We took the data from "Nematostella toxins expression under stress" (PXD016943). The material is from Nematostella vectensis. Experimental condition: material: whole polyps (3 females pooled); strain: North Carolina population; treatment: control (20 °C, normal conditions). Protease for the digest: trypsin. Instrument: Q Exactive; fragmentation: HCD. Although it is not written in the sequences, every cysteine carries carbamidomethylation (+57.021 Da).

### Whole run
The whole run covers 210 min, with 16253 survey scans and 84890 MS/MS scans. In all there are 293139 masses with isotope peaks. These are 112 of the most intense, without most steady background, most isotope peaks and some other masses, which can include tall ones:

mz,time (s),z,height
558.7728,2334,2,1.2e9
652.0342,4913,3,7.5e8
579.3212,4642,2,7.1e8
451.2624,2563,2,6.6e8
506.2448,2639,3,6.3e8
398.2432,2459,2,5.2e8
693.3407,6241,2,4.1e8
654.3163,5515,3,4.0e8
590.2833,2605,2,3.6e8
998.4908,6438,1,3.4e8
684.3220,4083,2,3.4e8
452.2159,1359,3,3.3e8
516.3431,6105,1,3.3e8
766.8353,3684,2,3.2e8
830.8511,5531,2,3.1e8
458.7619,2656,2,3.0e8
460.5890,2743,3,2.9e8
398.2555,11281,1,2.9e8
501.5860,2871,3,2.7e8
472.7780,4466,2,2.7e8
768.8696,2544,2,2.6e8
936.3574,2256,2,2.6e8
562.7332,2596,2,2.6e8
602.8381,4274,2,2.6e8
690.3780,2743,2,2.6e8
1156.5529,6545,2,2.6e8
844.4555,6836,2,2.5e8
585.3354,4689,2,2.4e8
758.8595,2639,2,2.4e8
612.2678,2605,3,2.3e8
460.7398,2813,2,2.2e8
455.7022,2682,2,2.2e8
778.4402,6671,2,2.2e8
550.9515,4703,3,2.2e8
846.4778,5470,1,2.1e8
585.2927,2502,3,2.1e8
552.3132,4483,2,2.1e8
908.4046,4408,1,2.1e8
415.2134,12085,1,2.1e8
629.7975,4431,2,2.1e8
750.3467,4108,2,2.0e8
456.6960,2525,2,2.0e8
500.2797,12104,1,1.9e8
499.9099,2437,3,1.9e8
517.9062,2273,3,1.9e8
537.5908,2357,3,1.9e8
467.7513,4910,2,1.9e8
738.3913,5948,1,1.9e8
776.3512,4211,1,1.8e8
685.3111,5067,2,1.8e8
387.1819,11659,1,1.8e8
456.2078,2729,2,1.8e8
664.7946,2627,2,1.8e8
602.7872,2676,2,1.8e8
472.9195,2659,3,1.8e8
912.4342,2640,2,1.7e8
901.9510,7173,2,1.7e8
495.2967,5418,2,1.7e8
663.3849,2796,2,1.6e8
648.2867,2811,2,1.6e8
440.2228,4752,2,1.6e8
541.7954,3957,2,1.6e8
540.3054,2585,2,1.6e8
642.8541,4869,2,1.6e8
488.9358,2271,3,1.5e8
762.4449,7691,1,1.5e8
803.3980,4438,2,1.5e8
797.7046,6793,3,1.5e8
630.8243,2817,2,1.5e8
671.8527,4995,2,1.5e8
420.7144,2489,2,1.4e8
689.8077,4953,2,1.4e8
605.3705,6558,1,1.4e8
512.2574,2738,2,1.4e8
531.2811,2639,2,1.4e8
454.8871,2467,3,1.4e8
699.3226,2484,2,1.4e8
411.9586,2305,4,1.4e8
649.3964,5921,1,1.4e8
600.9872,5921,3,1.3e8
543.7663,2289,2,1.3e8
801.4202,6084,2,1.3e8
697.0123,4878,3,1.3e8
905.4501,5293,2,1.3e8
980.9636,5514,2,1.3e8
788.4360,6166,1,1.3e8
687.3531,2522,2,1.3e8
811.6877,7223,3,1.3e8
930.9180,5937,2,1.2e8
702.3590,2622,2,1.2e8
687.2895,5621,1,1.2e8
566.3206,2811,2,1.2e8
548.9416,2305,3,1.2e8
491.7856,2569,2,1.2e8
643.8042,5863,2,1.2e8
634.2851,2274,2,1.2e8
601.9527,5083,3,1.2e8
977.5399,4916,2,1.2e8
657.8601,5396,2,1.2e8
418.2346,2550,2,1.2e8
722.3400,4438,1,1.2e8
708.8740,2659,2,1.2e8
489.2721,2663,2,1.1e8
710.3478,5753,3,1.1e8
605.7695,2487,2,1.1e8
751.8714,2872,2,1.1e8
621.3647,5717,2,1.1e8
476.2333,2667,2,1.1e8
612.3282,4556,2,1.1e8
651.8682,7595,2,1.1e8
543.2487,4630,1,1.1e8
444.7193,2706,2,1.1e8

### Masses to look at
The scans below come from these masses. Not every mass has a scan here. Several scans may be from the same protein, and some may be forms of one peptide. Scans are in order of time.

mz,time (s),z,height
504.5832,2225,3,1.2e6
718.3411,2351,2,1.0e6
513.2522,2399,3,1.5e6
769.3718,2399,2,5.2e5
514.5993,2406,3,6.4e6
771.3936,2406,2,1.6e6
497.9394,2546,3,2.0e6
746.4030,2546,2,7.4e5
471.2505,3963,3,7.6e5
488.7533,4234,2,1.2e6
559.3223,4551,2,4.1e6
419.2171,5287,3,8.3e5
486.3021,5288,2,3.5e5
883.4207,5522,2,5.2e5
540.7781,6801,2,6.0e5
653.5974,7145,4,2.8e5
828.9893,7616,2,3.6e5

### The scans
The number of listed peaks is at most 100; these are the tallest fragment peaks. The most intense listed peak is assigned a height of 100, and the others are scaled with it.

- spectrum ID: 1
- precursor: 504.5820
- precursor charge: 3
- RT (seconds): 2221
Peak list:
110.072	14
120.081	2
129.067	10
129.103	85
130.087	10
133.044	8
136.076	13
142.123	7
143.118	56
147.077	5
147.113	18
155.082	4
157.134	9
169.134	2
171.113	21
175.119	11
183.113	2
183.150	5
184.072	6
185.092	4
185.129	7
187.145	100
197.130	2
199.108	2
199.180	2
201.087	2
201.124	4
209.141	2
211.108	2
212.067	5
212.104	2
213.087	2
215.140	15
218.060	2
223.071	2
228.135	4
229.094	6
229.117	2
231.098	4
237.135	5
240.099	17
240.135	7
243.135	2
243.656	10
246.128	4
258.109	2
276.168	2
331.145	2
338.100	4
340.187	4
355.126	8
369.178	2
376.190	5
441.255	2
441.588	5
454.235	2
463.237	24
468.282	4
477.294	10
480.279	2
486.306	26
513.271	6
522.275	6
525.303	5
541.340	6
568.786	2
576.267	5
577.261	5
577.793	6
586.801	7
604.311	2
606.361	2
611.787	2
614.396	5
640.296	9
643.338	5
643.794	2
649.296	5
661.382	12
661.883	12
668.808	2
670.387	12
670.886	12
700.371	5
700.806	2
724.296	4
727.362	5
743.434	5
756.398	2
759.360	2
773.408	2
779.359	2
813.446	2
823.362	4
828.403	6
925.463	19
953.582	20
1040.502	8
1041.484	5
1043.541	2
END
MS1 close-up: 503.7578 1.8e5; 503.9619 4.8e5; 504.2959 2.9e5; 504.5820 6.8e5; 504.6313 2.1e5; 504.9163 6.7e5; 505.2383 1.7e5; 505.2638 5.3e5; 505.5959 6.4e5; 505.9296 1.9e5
Interpreted peaks: 147.11 -> y1+ | 199.11 -> y3++ | 525.30 -> y4+ | 727.36 -> y6+ | 828.40 -> y7+ | 925.46 -> y8+ | 463.24 -> y8++ | 1040.50 -> y9+ | 649.30 -> y11++ | 215.14 -> b2+ | 129.10 -> y1-H2O+ | 130.09 -> y1-NH3+ | 147.08 -> y2-NH3++ | 576.27 -> y10-NH3++ | 640.30 -> y11-H2O++ | 197.13 -> b2-H2O+ | 454.24 -> b4-H2O+ | 187.15 -> a2+ | 136.08 -> imm Y
Possible identities:
#1 TIEQDPTSDKSYK (99%)
From: a variant or close relative of Uncharacterized protein (NEMVEDRAFT_v1g248321, A7T095)

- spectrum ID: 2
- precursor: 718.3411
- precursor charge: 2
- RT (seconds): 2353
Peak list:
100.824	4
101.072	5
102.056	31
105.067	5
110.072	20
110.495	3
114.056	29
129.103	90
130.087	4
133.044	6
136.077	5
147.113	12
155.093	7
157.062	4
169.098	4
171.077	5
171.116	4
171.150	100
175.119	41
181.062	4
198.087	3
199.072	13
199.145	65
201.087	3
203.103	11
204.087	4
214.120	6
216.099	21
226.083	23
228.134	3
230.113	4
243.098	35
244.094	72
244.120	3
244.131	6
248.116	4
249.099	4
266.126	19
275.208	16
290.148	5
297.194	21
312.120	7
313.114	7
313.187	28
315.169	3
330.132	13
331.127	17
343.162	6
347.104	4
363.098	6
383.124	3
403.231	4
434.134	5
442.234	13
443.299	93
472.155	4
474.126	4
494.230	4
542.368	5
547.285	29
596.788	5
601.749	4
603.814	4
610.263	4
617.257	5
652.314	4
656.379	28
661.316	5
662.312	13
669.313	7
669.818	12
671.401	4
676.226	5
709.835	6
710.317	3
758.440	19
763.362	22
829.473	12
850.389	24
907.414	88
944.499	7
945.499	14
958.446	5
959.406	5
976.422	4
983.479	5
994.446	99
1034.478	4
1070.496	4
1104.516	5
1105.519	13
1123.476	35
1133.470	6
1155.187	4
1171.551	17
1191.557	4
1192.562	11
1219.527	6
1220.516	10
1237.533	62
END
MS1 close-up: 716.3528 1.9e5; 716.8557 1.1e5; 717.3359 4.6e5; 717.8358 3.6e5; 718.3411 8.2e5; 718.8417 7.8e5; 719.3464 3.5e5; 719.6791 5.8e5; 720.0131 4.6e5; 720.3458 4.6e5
Interpreted peaks: 175.12 -> y1+ | 290.15 -> y2+ | 403.23 -> y3+ | 547.29 -> y5+ | 662.31 -> y6+ | 763.36 -> y7+ | 850.39 -> y8+ | 907.41 -> y9+ | 994.45 -> y10+ | 1237.53 -> y12+ | 199.15 -> b2+ | 313.19 -> b3+ | 442.23 -> b4+ | 976.42 -> b10+ | 1219.53 -> y12-H2O+ | 1220.52 -> y12-NH3+ | 610.26 -> y12-H2O++ | 959.41 -> b10-NH3+ | 171.15 -> a2+ | 214.12 -> internal-VN | 216.10 -> internal-NE-CO | 226.08 -> internal-NE-H2O | 244.09 -> internal-NE | 313.11 -> internal-NES-H2O | 331.13 -> internal-NES | 343.16 -> internal-VNE | 102.06 -> imm E
Possible identities:
#1 VVNESGSTDSGLDR (99%)
From: Uncharacterized protein (NEMVEDRAFT_v1g248321, A7T095)

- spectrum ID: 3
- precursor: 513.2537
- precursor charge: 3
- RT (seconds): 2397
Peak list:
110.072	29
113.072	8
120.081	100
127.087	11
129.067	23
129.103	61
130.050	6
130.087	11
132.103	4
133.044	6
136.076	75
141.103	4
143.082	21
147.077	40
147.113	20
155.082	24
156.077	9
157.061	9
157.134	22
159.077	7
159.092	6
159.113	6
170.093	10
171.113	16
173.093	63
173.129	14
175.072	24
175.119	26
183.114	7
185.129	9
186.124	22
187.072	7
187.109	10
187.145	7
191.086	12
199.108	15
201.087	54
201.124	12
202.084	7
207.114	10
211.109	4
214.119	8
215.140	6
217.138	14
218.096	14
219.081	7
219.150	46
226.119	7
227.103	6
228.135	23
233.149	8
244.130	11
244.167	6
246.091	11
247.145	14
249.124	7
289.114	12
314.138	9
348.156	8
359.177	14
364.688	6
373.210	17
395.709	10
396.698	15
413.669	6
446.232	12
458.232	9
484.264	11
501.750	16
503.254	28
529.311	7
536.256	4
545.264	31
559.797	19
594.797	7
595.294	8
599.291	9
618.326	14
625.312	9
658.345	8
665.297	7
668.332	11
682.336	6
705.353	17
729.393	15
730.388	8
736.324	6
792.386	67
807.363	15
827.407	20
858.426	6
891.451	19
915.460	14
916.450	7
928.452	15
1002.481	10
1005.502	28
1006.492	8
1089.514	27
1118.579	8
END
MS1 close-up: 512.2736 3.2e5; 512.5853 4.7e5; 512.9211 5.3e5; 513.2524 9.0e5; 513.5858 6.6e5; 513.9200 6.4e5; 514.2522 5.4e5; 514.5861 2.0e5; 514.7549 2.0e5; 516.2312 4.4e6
Interpreted peaks: 147.11 -> y1+ | 373.21 -> y3+ | 187.11 -> y3++ | 529.31 -> y4+ | 729.39 -> y6+ | 858.43 -> y7+ | 915.46 -> y8+ | 458.23 -> y8++ | 1002.48 -> y9+ | 501.75 -> y9++ | 1089.51 -> y10+ | 545.26 -> y10++ | 594.80 -> y11++ | 668.33 -> y12++ | 201.09 -> b2+ | 348.16 -> b3+ | 807.36 -> b8+ | 129.10 -> y1-H2O+ | 130.09 -> y1-NH3+ | 536.26 -> y10-H2O++ | 173.09 -> a2+ | 120.08 -> imm F | 595.29 -> y11++ M+1
Possible identities:
#1 AEFVSSGEAERPEK at M+2 (99%)
From: Uncharacterized protein (NEMVEDRAFT_v1g248321, A7T095)

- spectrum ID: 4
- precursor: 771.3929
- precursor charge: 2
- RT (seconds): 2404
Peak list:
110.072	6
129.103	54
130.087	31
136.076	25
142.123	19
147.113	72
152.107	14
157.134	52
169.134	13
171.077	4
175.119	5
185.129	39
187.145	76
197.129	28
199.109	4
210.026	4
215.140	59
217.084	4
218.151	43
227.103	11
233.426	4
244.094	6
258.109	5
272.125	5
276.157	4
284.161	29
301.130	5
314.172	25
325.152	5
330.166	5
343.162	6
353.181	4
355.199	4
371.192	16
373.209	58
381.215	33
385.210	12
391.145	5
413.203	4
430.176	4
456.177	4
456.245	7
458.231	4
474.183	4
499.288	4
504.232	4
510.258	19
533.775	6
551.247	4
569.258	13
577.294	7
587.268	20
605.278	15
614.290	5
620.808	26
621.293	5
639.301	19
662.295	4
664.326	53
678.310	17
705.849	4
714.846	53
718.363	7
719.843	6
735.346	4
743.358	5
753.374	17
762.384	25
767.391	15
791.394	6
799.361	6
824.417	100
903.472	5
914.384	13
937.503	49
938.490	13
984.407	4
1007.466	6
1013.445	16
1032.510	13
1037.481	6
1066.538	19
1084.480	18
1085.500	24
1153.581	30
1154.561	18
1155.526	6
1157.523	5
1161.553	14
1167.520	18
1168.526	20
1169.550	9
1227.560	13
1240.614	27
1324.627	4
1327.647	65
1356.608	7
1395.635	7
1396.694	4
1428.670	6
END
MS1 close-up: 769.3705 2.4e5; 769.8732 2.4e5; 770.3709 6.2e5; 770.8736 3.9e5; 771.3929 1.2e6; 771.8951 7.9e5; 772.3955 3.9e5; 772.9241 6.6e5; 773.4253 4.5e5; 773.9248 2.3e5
Interpreted peaks: 147.11 -> y1+ | 218.15 -> y2+ | 381.22 -> y3+ | 510.26 -> y4+ | 639.30 -> y5+ | 767.39 -> y6+ | 824.42 -> y7+ | 937.50 -> y8+ | 1066.54 -> y9+ | 533.78 -> y9++ | 1153.58 -> y10+ | 577.29 -> y10++ | 1240.61 -> y11+ | 620.81 -> y11++ | 1327.65 -> y12+ | 664.33 -> y12++ | 1428.67 -> y13+ | 714.85 -> y13++ | 215.14 -> b2+ | 605.28 -> b6+ | 718.36 -> b7+ | 903.47 -> b9+ | 1032.51 -> b10+ | 1161.55 -> b11+ | 1324.63 -> b12+ | 129.10 -> y1-H2O+ | 130.09 -> y1-NH3+ | 621.29 -> y5-H2O+ | 705.85 -> y13-H2O++ | 197.13 -> b2-H2O+ | 284.16 -> b3-H2O+ | 371.19 -> b4-H2O+ | 458.23 -> b5-H2O+ | 587.27 -> b6-H2O+ | 187.15 -> a2+ | 762.38 -> prec-H2O++ | 217.08 -> internal-SE | 330.17 -> internal-SEI | 391.15 -> internal-SSSE | 136.08 -> imm Y
Possible identities:
#1 LTSSSEIGKEEYAK (99%)
From: Uncharacterized protein (NEMVEDRAFT_v1g248321, A7T095)

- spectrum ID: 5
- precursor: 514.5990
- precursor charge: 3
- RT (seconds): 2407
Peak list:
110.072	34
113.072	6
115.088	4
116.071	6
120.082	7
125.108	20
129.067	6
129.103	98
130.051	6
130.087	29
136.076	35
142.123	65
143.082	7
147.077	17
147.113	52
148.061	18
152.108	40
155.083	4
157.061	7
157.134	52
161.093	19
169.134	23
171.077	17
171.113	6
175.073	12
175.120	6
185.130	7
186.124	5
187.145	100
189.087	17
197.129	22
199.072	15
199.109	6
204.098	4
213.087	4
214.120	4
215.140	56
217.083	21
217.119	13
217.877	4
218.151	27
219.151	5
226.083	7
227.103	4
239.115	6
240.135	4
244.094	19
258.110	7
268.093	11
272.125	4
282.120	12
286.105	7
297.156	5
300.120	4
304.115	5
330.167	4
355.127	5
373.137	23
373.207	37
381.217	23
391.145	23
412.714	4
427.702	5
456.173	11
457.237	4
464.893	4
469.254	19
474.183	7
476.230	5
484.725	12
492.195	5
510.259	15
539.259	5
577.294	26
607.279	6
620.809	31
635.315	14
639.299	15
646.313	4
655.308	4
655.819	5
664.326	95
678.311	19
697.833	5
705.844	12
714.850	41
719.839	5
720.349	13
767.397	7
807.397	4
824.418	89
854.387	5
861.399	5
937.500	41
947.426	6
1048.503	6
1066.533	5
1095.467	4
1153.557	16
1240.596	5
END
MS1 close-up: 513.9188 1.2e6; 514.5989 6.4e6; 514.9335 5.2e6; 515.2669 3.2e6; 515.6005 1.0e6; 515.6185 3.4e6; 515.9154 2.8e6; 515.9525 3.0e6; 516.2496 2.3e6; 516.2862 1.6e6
The same neutral mass as scan 4, in a different charge state and at about the same time. Recurring here: scan 4's y7+, y8+, y9+, y10++, y11+, y11++, y12++ and y13++.
Interpreted peaks: 147.11 -> y1+ | 218.15 -> y2+ | 381.22 -> y3+ | 510.26 -> y4+ | 639.30 -> y5+ | 767.40 -> y6+ | 824.42 -> y7+ | 412.71 -> y7++ | 937.50 -> y8+ | 469.25 -> y8++ | 1066.53 -> y9+ | 577.29 -> y10++ | 1240.60 -> y11+ | 620.81 -> y11++ | 664.33 -> y12++ | 714.85 -> y13++ | 215.14 -> b2+ | 476.23 -> b5+ | 129.10 -> y1-H2O+ | 130.09 -> y1-NH3+ | 807.40 -> y7-NH3+ | 655.82 -> y12-NH3++ | 705.84 -> y13-H2O++ | 197.13 -> b2-H2O+ | 187.15 -> a2+ | 147.08 -> internal-SS-CO | 157.06 -> internal-SS-H2O | 161.09 -> internal-TS-CO | 171.08 -> internal-TS-H2O | 171.11 -> internal-IG | 175.07 -> internal-SS | 186.12 -> internal-GK | 189.09 -> internal-TS | 199.07 -> internal-SE-H2O | 217.08 -> internal-SE | 286.11 -> internal-SSE-H2O | 304.12 -> internal-SSE | 330.17 -> internal-SEI | 391.15 -> internal-SSSE | 136.08 -> imm Y
Possible identities:
#1 LTSSSEIGKEEYAK (99%)
From: Uncharacterized protein (NEMVEDRAFT_v1g248321, A7T095)

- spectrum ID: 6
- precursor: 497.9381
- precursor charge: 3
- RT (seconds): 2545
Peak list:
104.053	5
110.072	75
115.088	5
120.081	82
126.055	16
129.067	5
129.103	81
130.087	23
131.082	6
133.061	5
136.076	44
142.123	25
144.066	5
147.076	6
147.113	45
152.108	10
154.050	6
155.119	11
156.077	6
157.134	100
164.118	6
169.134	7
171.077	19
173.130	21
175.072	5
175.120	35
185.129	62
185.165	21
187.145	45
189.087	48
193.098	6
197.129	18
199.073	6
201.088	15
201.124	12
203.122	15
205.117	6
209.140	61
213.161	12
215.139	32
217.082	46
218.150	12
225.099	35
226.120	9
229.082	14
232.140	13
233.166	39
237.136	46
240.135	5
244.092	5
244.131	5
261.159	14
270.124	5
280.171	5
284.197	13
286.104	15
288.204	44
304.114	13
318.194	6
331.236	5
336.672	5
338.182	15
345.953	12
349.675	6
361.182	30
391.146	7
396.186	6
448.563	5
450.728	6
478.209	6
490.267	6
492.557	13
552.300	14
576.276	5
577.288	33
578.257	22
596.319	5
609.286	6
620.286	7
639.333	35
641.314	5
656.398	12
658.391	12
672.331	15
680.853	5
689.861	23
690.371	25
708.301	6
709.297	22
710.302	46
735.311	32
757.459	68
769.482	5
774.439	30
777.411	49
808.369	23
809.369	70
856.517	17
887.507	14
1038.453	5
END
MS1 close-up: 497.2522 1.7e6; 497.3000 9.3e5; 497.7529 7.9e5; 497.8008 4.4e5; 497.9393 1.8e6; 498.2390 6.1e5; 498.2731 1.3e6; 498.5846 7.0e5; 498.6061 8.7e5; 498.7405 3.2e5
Interpreted peaks: 147.11 -> y1+ | 218.15 -> y2+ | 331.24 -> y3+ | 774.44 -> y7+ | 552.30 -> y10++ | 639.33 -> y12++ | 689.86 -> y13++ | 215.14 -> b2+ | 129.10 -> y1-H2O+ | 130.09 -> y1-NH3+ | 201.12 -> y2-NH3+ | 680.85 -> y13-H2O++ | 197.13 -> b2-H2O+ | 187.15 -> a2+
Possible identities:
#1 LTSSSEIGKEELAK (90%)
From: Uncharacterized protein (NEMVEDRAFT_v1g248321, A7T095)

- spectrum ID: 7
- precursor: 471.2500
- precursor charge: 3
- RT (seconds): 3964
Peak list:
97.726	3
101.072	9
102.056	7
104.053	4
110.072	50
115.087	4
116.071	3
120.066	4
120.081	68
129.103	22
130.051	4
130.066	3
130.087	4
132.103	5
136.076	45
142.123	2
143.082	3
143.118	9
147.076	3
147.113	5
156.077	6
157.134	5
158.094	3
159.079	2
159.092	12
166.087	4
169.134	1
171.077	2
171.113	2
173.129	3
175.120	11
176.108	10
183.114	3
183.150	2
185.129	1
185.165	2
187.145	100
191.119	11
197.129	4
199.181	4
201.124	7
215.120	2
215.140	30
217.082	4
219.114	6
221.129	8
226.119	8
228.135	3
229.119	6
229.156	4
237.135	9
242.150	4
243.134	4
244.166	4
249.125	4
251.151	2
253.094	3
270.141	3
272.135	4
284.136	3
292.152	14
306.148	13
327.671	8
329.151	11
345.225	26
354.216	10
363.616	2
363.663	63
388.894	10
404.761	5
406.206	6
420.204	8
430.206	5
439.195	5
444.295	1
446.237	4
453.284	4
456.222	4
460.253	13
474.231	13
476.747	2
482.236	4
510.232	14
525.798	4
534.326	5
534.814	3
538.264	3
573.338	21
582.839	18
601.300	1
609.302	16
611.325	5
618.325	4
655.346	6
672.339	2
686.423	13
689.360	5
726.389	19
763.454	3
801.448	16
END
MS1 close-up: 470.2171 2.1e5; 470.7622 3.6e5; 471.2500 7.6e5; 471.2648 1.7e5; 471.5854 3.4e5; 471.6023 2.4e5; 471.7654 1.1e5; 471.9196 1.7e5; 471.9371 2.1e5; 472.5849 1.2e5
Interpreted peaks: 175.12 -> y1+ | 345.23 -> y3+ | 460.25 -> y4+ | 573.34 -> y5+ | 686.42 -> y6+ | 801.45 -> y7+ | 272.14 -> b2+ | 474.23 -> b4+ | 306.15 -> b5++ | 363.66 -> b6++ | 420.20 -> b7++ | 476.75 -> b8++ | 158.09 -> y1-NH3+ | 456.22 -> b4-H2O+ | 446.24 -> a4+ | 110.07 -> imm H
Possible identities:
#1 RDTTHDLLDGLR (99%)
From: Uncharacterized protein (NEMVEDRAFT_v1g248321, A7T095)

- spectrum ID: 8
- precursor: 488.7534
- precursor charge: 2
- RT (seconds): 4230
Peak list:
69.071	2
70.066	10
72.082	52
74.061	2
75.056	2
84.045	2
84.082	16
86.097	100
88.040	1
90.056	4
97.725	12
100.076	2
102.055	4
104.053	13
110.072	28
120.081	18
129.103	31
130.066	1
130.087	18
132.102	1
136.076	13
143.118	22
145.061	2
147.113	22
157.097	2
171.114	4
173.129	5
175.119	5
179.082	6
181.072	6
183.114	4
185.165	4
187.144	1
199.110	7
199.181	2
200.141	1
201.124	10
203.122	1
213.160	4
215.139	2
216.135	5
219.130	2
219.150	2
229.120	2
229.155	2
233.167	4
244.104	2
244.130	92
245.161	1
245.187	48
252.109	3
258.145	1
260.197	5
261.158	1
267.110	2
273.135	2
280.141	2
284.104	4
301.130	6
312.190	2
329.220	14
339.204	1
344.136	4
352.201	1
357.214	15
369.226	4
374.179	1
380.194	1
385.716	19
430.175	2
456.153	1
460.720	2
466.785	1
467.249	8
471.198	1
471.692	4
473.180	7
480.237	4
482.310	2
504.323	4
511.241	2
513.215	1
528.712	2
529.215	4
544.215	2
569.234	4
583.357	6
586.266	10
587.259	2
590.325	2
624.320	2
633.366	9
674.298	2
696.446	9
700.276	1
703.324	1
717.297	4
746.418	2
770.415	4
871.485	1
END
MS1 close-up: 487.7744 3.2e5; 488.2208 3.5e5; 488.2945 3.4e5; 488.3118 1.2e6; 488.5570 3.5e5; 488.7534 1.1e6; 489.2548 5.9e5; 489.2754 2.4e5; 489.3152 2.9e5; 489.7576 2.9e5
Interpreted peaks: 147.11 -> y1+ | 260.20 -> y2+ | 504.32 -> y4+ | 633.37 -> y5+ | 385.72 -> y6++ | 344.14 -> b2+ | 473.18 -> b3+ | 586.27 -> b4+ | 717.30 -> b5+ | 129.10 -> y1-H2O+ | 130.09 -> y1-NH3+ | 179.08 -> a1+ | 480.24 -> prec-NH3++ | 380.19 -> internal-HEI | 84.05 -> imm E-H2O | 84.08 -> imm K-NH3 | 86.10 -> imm L/I | 102.06 -> imm E | 104.05 -> imm M | 110.07 -> imm H | 136.08 -> imm Y
Possible identities:
#1 [+43.0058]-YHEIMIK (90%)
From: Uncharacterized protein (NEMVEDRAFT_v1g248321, A7T095)

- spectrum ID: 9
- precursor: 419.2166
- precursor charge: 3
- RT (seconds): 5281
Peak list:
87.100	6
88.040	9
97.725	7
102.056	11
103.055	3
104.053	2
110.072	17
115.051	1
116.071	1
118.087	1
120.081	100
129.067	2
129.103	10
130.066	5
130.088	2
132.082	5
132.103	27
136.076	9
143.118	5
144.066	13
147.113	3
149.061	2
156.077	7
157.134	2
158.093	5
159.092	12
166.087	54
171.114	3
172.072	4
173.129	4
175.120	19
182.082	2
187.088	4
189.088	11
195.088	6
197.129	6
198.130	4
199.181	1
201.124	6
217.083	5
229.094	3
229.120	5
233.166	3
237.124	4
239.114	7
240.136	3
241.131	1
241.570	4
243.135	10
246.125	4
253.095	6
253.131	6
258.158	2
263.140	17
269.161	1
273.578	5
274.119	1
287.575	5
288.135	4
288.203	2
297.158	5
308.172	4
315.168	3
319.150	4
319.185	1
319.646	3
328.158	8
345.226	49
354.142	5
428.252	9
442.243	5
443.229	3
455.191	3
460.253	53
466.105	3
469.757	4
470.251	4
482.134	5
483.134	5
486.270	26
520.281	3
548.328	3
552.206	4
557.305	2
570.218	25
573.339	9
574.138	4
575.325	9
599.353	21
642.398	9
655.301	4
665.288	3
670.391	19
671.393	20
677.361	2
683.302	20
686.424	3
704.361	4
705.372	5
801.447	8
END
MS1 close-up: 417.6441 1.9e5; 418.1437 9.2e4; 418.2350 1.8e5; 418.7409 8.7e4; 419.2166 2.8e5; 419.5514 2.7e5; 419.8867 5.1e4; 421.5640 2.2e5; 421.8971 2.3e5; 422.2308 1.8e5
Compared with scan 7, the neutral mass is about 156.10 Da lighter. Shared peaks include that scan's y1+, y3+, y4+, y5+, y6+ and y7+.
Interpreted peaks: 175.12 -> y1+ | 288.20 -> y2+ | 345.23 -> y3+ | 460.25 -> y4+ | 573.34 -> y5+ | 686.42 -> y6+ | 801.45 -> y7+ | 469.76 -> y8++ | 520.28 -> y9++ | 217.08 -> b2+ | 455.19 -> b4+ | 570.22 -> b5+ | 683.30 -> b6+ | 158.09 -> y1-NH3+ | 442.24 -> y4-H2O+ | 443.23 -> y4-NH3+ | 552.21 -> b5-H2O+ | 665.29 -> b6-H2O+ | 88.04 -> a1+ | 189.09 -> a2+ | 354.14 -> internal-THD | 110.07 -> imm H
Possible identities:
#1 DTTHDLLDGLR (99%)
From: Uncharacterized protein (NEMVEDRAFT_v1g248321, A7T095)

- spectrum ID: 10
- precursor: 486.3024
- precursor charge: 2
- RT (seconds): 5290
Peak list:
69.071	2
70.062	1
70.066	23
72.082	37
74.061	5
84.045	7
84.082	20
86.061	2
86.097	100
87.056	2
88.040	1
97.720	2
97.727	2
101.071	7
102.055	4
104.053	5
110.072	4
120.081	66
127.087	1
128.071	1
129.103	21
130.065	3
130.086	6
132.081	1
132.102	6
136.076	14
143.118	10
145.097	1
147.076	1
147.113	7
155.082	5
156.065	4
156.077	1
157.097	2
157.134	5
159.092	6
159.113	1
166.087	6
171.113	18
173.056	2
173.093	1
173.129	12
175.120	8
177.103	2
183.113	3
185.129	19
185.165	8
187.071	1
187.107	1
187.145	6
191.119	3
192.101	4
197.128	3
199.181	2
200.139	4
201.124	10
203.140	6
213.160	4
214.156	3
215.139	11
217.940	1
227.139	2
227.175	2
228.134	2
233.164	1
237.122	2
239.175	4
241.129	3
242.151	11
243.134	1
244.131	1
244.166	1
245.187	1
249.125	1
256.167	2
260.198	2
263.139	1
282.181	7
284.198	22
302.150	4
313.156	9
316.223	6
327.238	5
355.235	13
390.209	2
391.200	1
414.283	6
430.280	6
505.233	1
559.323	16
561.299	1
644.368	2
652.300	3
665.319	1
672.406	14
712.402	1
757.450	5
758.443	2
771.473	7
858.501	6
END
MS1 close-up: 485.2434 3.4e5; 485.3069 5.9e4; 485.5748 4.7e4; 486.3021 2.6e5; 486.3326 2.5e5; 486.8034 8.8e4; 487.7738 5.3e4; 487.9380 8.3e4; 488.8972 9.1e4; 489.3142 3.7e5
Interpreted peaks: 175.12 -> y1+ | 430.28 -> y4+ | 559.32 -> y5+ | 672.41 -> y6+ | 771.47 -> y7+ | 858.50 -> y8+ | 201.12 -> b2+ | 183.11 -> b2-H2O+ | 282.18 -> b3-H2O+ | 173.13 -> a2+ | 256.17 -> internal-AAL | 72.08 -> imm V | 84.05 -> imm E-H2O | 86.10 -> imm L/I | 102.06 -> imm E
Possible identities:
#1 LSVIEAALR (90%)
From: Uncharacterized protein (NEMVEDRAFT_v1g248321, A7T095)

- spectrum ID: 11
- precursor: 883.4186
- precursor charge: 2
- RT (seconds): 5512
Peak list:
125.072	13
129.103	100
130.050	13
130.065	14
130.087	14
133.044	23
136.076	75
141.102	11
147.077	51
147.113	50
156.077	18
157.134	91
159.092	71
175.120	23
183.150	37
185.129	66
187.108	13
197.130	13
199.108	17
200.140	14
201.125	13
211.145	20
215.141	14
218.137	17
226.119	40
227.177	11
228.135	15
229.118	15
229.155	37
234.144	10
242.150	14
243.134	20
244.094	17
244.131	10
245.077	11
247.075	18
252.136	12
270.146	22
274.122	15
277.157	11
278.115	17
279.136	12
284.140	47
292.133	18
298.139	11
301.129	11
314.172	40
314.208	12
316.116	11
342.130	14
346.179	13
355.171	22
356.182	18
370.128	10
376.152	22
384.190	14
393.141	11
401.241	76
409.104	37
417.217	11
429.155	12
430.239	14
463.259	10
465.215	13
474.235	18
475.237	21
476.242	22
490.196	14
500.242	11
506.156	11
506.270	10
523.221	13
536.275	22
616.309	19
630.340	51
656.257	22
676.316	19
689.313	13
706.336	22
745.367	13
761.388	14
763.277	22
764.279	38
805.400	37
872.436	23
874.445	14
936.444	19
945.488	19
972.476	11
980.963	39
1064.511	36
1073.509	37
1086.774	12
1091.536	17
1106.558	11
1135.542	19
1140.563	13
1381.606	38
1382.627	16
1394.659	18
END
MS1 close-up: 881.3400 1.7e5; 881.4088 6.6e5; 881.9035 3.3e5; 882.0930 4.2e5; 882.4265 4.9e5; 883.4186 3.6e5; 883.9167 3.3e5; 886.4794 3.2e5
Interpreted peaks: 147.11 -> y1+ | 234.14 -> y2+ | 706.34 -> y6+ | 805.40 -> y7+ | 936.44 -> y8+ | 1064.51 -> y9+ | 1135.54 -> y10+ | 1381.61 -> y12+ | 185.13 -> b2+ | 314.17 -> b3+ | 500.24 -> b5+ | 129.10 -> y1-H2O+ | 130.09 -> y1-NH3+ | 689.31 -> y6-NH3+ | 157.13 -> a2+ | 316.12 -> internal-EAD
Possible identities:
#1 AIEADMAQMVQENTSK (99%)
From: a variant or close relative of Uncharacterized protein (NEMVEDRAFT_v1g248321, A7T095)

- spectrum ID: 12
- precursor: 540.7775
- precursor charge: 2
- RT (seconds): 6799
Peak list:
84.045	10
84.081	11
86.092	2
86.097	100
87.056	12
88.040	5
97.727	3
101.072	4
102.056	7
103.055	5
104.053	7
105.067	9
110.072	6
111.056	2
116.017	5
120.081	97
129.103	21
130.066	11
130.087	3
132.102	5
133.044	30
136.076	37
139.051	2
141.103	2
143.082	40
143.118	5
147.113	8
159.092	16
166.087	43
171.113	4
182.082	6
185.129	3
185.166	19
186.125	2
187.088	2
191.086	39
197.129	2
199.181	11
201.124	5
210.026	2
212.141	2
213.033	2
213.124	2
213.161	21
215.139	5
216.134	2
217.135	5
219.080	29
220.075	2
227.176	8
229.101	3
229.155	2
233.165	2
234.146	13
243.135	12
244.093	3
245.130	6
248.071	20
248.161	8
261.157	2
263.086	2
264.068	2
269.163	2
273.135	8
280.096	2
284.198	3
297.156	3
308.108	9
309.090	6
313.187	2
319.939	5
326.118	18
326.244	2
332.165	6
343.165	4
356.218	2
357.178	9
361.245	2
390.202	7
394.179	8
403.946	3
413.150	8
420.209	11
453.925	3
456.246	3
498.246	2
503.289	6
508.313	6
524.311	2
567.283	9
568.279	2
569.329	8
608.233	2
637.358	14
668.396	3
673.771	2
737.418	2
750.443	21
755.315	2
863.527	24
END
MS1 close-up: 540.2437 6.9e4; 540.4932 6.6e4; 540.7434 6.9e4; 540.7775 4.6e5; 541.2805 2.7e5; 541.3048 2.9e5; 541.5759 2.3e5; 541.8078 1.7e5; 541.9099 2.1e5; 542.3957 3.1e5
Interpreted peaks: 166.09 -> y1+ | 326.12 -> y2+ | 413.15 -> y3+ | 213.16 -> b2+ | 326.24 -> b3+ | 569.33 -> b5+ | 668.40 -> b6+ | 308.11 -> y2-H2O+ | 737.42 -> b7-H2O+ | 185.17 -> a2+ | 356.22 -> internal-LLE | 357.18 -> internal-LEN | 456.25 -> internal-LENV | 84.05 -> imm E-H2O | 86.10 -> imm L/I | 87.06 -> imm N | 102.06 -> imm E | 120.08 -> imm F | 133.04 -> imm C(cam)
Possible identities:
#1 VLLENVSCF (75%)
From: a variant or close relative of Uncharacterized protein (NEMVEDRAFT_v1g248321, A7T095), if the peptide is right

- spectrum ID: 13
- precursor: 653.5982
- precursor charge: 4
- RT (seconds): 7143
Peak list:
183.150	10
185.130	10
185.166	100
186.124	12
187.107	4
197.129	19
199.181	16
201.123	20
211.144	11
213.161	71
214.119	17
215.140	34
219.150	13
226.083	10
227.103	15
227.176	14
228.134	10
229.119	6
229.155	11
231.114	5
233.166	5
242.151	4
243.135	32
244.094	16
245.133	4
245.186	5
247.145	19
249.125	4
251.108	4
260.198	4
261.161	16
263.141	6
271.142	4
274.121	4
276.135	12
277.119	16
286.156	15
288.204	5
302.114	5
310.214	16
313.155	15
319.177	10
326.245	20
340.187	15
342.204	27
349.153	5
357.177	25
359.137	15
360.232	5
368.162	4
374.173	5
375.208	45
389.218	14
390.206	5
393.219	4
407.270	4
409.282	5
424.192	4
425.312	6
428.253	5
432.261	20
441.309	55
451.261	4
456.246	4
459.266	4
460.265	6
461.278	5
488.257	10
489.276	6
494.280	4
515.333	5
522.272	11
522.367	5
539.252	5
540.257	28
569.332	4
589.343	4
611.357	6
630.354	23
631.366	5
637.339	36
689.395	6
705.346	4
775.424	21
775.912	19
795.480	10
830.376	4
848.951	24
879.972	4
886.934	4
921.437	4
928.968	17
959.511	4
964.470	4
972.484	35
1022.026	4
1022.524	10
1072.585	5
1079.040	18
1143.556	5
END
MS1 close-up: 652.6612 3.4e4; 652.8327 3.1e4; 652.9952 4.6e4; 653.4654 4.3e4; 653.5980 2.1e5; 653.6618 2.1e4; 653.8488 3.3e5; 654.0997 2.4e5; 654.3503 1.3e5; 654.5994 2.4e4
Interpreted peaks: 260.20 -> y2+ | 407.27 -> y3+ | 775.42 -> y13++ | 848.95 -> y14++ | 928.97 -> y15++ | 972.48 -> y16++ | 1022.03 -> y17++ | 1079.04 -> y18++ | 1143.56 -> y19++ | 213.16 -> b2+ | 326.25 -> b3+ | 569.33 -> b5+ | 689.40 -> y6-NH3+ | 185.17 -> a2+ | 357.18 -> internal-LEN | 428.25 -> internal-KELG | 456.25 -> internal-LENV | 1022.52 -> y17++ M+1
Possible identities:
#1 VLLENVSCFEDSLRDKELGFLK (90%)
From: a variant or close relative of Uncharacterized protein (NEMVEDRAFT_v1g248321, A7T095)

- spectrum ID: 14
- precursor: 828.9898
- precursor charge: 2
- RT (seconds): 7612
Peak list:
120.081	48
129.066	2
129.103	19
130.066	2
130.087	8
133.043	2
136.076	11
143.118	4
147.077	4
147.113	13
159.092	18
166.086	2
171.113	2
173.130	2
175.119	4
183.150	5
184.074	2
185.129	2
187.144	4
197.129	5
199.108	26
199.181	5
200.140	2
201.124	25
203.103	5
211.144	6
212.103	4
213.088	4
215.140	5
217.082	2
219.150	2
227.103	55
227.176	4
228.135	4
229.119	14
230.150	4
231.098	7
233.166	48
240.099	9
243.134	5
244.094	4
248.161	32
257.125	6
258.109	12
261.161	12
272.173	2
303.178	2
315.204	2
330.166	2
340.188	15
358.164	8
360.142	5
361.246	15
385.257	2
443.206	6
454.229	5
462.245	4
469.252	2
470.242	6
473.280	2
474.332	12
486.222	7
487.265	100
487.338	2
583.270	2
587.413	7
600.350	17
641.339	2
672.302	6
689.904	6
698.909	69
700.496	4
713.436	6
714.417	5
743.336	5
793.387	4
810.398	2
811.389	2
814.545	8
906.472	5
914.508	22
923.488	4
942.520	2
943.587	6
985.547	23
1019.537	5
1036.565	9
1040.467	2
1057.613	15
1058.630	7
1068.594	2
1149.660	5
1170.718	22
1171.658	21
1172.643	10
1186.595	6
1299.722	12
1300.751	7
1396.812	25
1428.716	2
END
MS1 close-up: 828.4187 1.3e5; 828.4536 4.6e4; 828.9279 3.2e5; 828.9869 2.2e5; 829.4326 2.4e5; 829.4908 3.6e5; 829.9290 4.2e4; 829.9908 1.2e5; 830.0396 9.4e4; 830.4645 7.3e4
Interpreted peaks: 147.11 -> y1+ | 248.16 -> y2+ | 361.25 -> y3+ | 474.33 -> y4+ | 587.41 -> y5+ | 700.50 -> y6+ | 814.55 -> y7+ | 943.59 -> y8+ | 1170.72 -> y10+ | 1396.81 -> y12+ | 698.91 -> y12++ | 261.16 -> b2+ | 487.27 -> b4+ | 600.35 -> b5+ | 129.10 -> y1-H2O+ | 130.09 -> y1-NH3+ | 230.15 -> y2-H2O+ | 689.90 -> y12-H2O++ | 469.25 -> b4-H2O+ | 233.17 -> a2+ | 183.15 -> internal-IP-CO | 187.14 -> internal-IT-CO | 197.13 -> internal-IT-H2O | 199.11 -> internal-PE-CO | 199.18 -> internal-LL-CO | 200.14 -> internal-LN-CO | 211.14 -> internal-IP | 215.14 -> internal-IT | 227.10 -> internal-PE | 227.18 -> internal-LL | 228.14 -> internal-LN | 243.13 -> internal-EL | 244.09 -> internal-NE | 340.19 -> internal-IPE | 454.23 -> internal-PELN | 486.22 -> internal-ELNE | 583.27 -> internal-PELNE | 120.08 -> imm F
Possible identities:
#1 FIPELNENLLLITK (99%)
From: Uncharacterized protein (NEMVEDRAFT_v1g248321, A7T095)

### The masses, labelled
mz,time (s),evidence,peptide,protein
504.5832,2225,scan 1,TIEQDPTSDKSYK,a variant or close relative of Uncharacterized protein (A7T095)
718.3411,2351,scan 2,VVNESGSTDSGLDR,Uncharacterized protein (A7T095)
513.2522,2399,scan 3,AEFVSSGEAERPEK at M+2,Uncharacterized protein (A7T095)
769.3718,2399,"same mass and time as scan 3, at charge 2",AEFVSSGEAERPEK at M+2,Uncharacterized protein (A7T095)
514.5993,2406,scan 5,LTSSSEIGKEEYAK,Uncharacterized protein (A7T095)
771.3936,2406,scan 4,LTSSSEIGKEEYAK,Uncharacterized protein (A7T095)
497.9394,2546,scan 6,LTSSSEIGKEELAK,Uncharacterized protein (A7T095)
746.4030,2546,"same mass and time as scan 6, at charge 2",LTSSSEIGKEELAK,Uncharacterized protein (A7T095)
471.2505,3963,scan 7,RDTTHDLLDGLR,Uncharacterized protein (A7T095)
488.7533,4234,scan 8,[+43.0058]-YHEIMIK,Uncharacterized protein (A7T095)
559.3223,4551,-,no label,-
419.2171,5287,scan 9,DTTHDLLDGLR,Uncharacterized protein (A7T095)
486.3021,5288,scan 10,LSVIEAALR,Uncharacterized protein (A7T095)
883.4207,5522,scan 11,AIEADMAQMVQENTSK,a variant or close relative of Uncharacterized protein (A7T095)
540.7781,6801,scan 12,VLLENVSCF (uncertain),"a variant or close relative of Uncharacterized protein (A7T095), if the peptide is right"
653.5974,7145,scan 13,VLLENVSCFEDSLRDKELGFLK,a variant or close relative of Uncharacterized protein (A7T095)
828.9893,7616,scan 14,FIPELNENLLLITK,Uncharacterized protein (A7T095)

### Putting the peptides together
- Scans 1, 2, 3, 4, 5, 6, 7, 8, 9, 10, 11, 13 and 14: 12 peptides of Uncharacterized protein (NEMVEDRAFT_v1g248321, A7T095) or of its close relatives. Scan 12 may belong here too.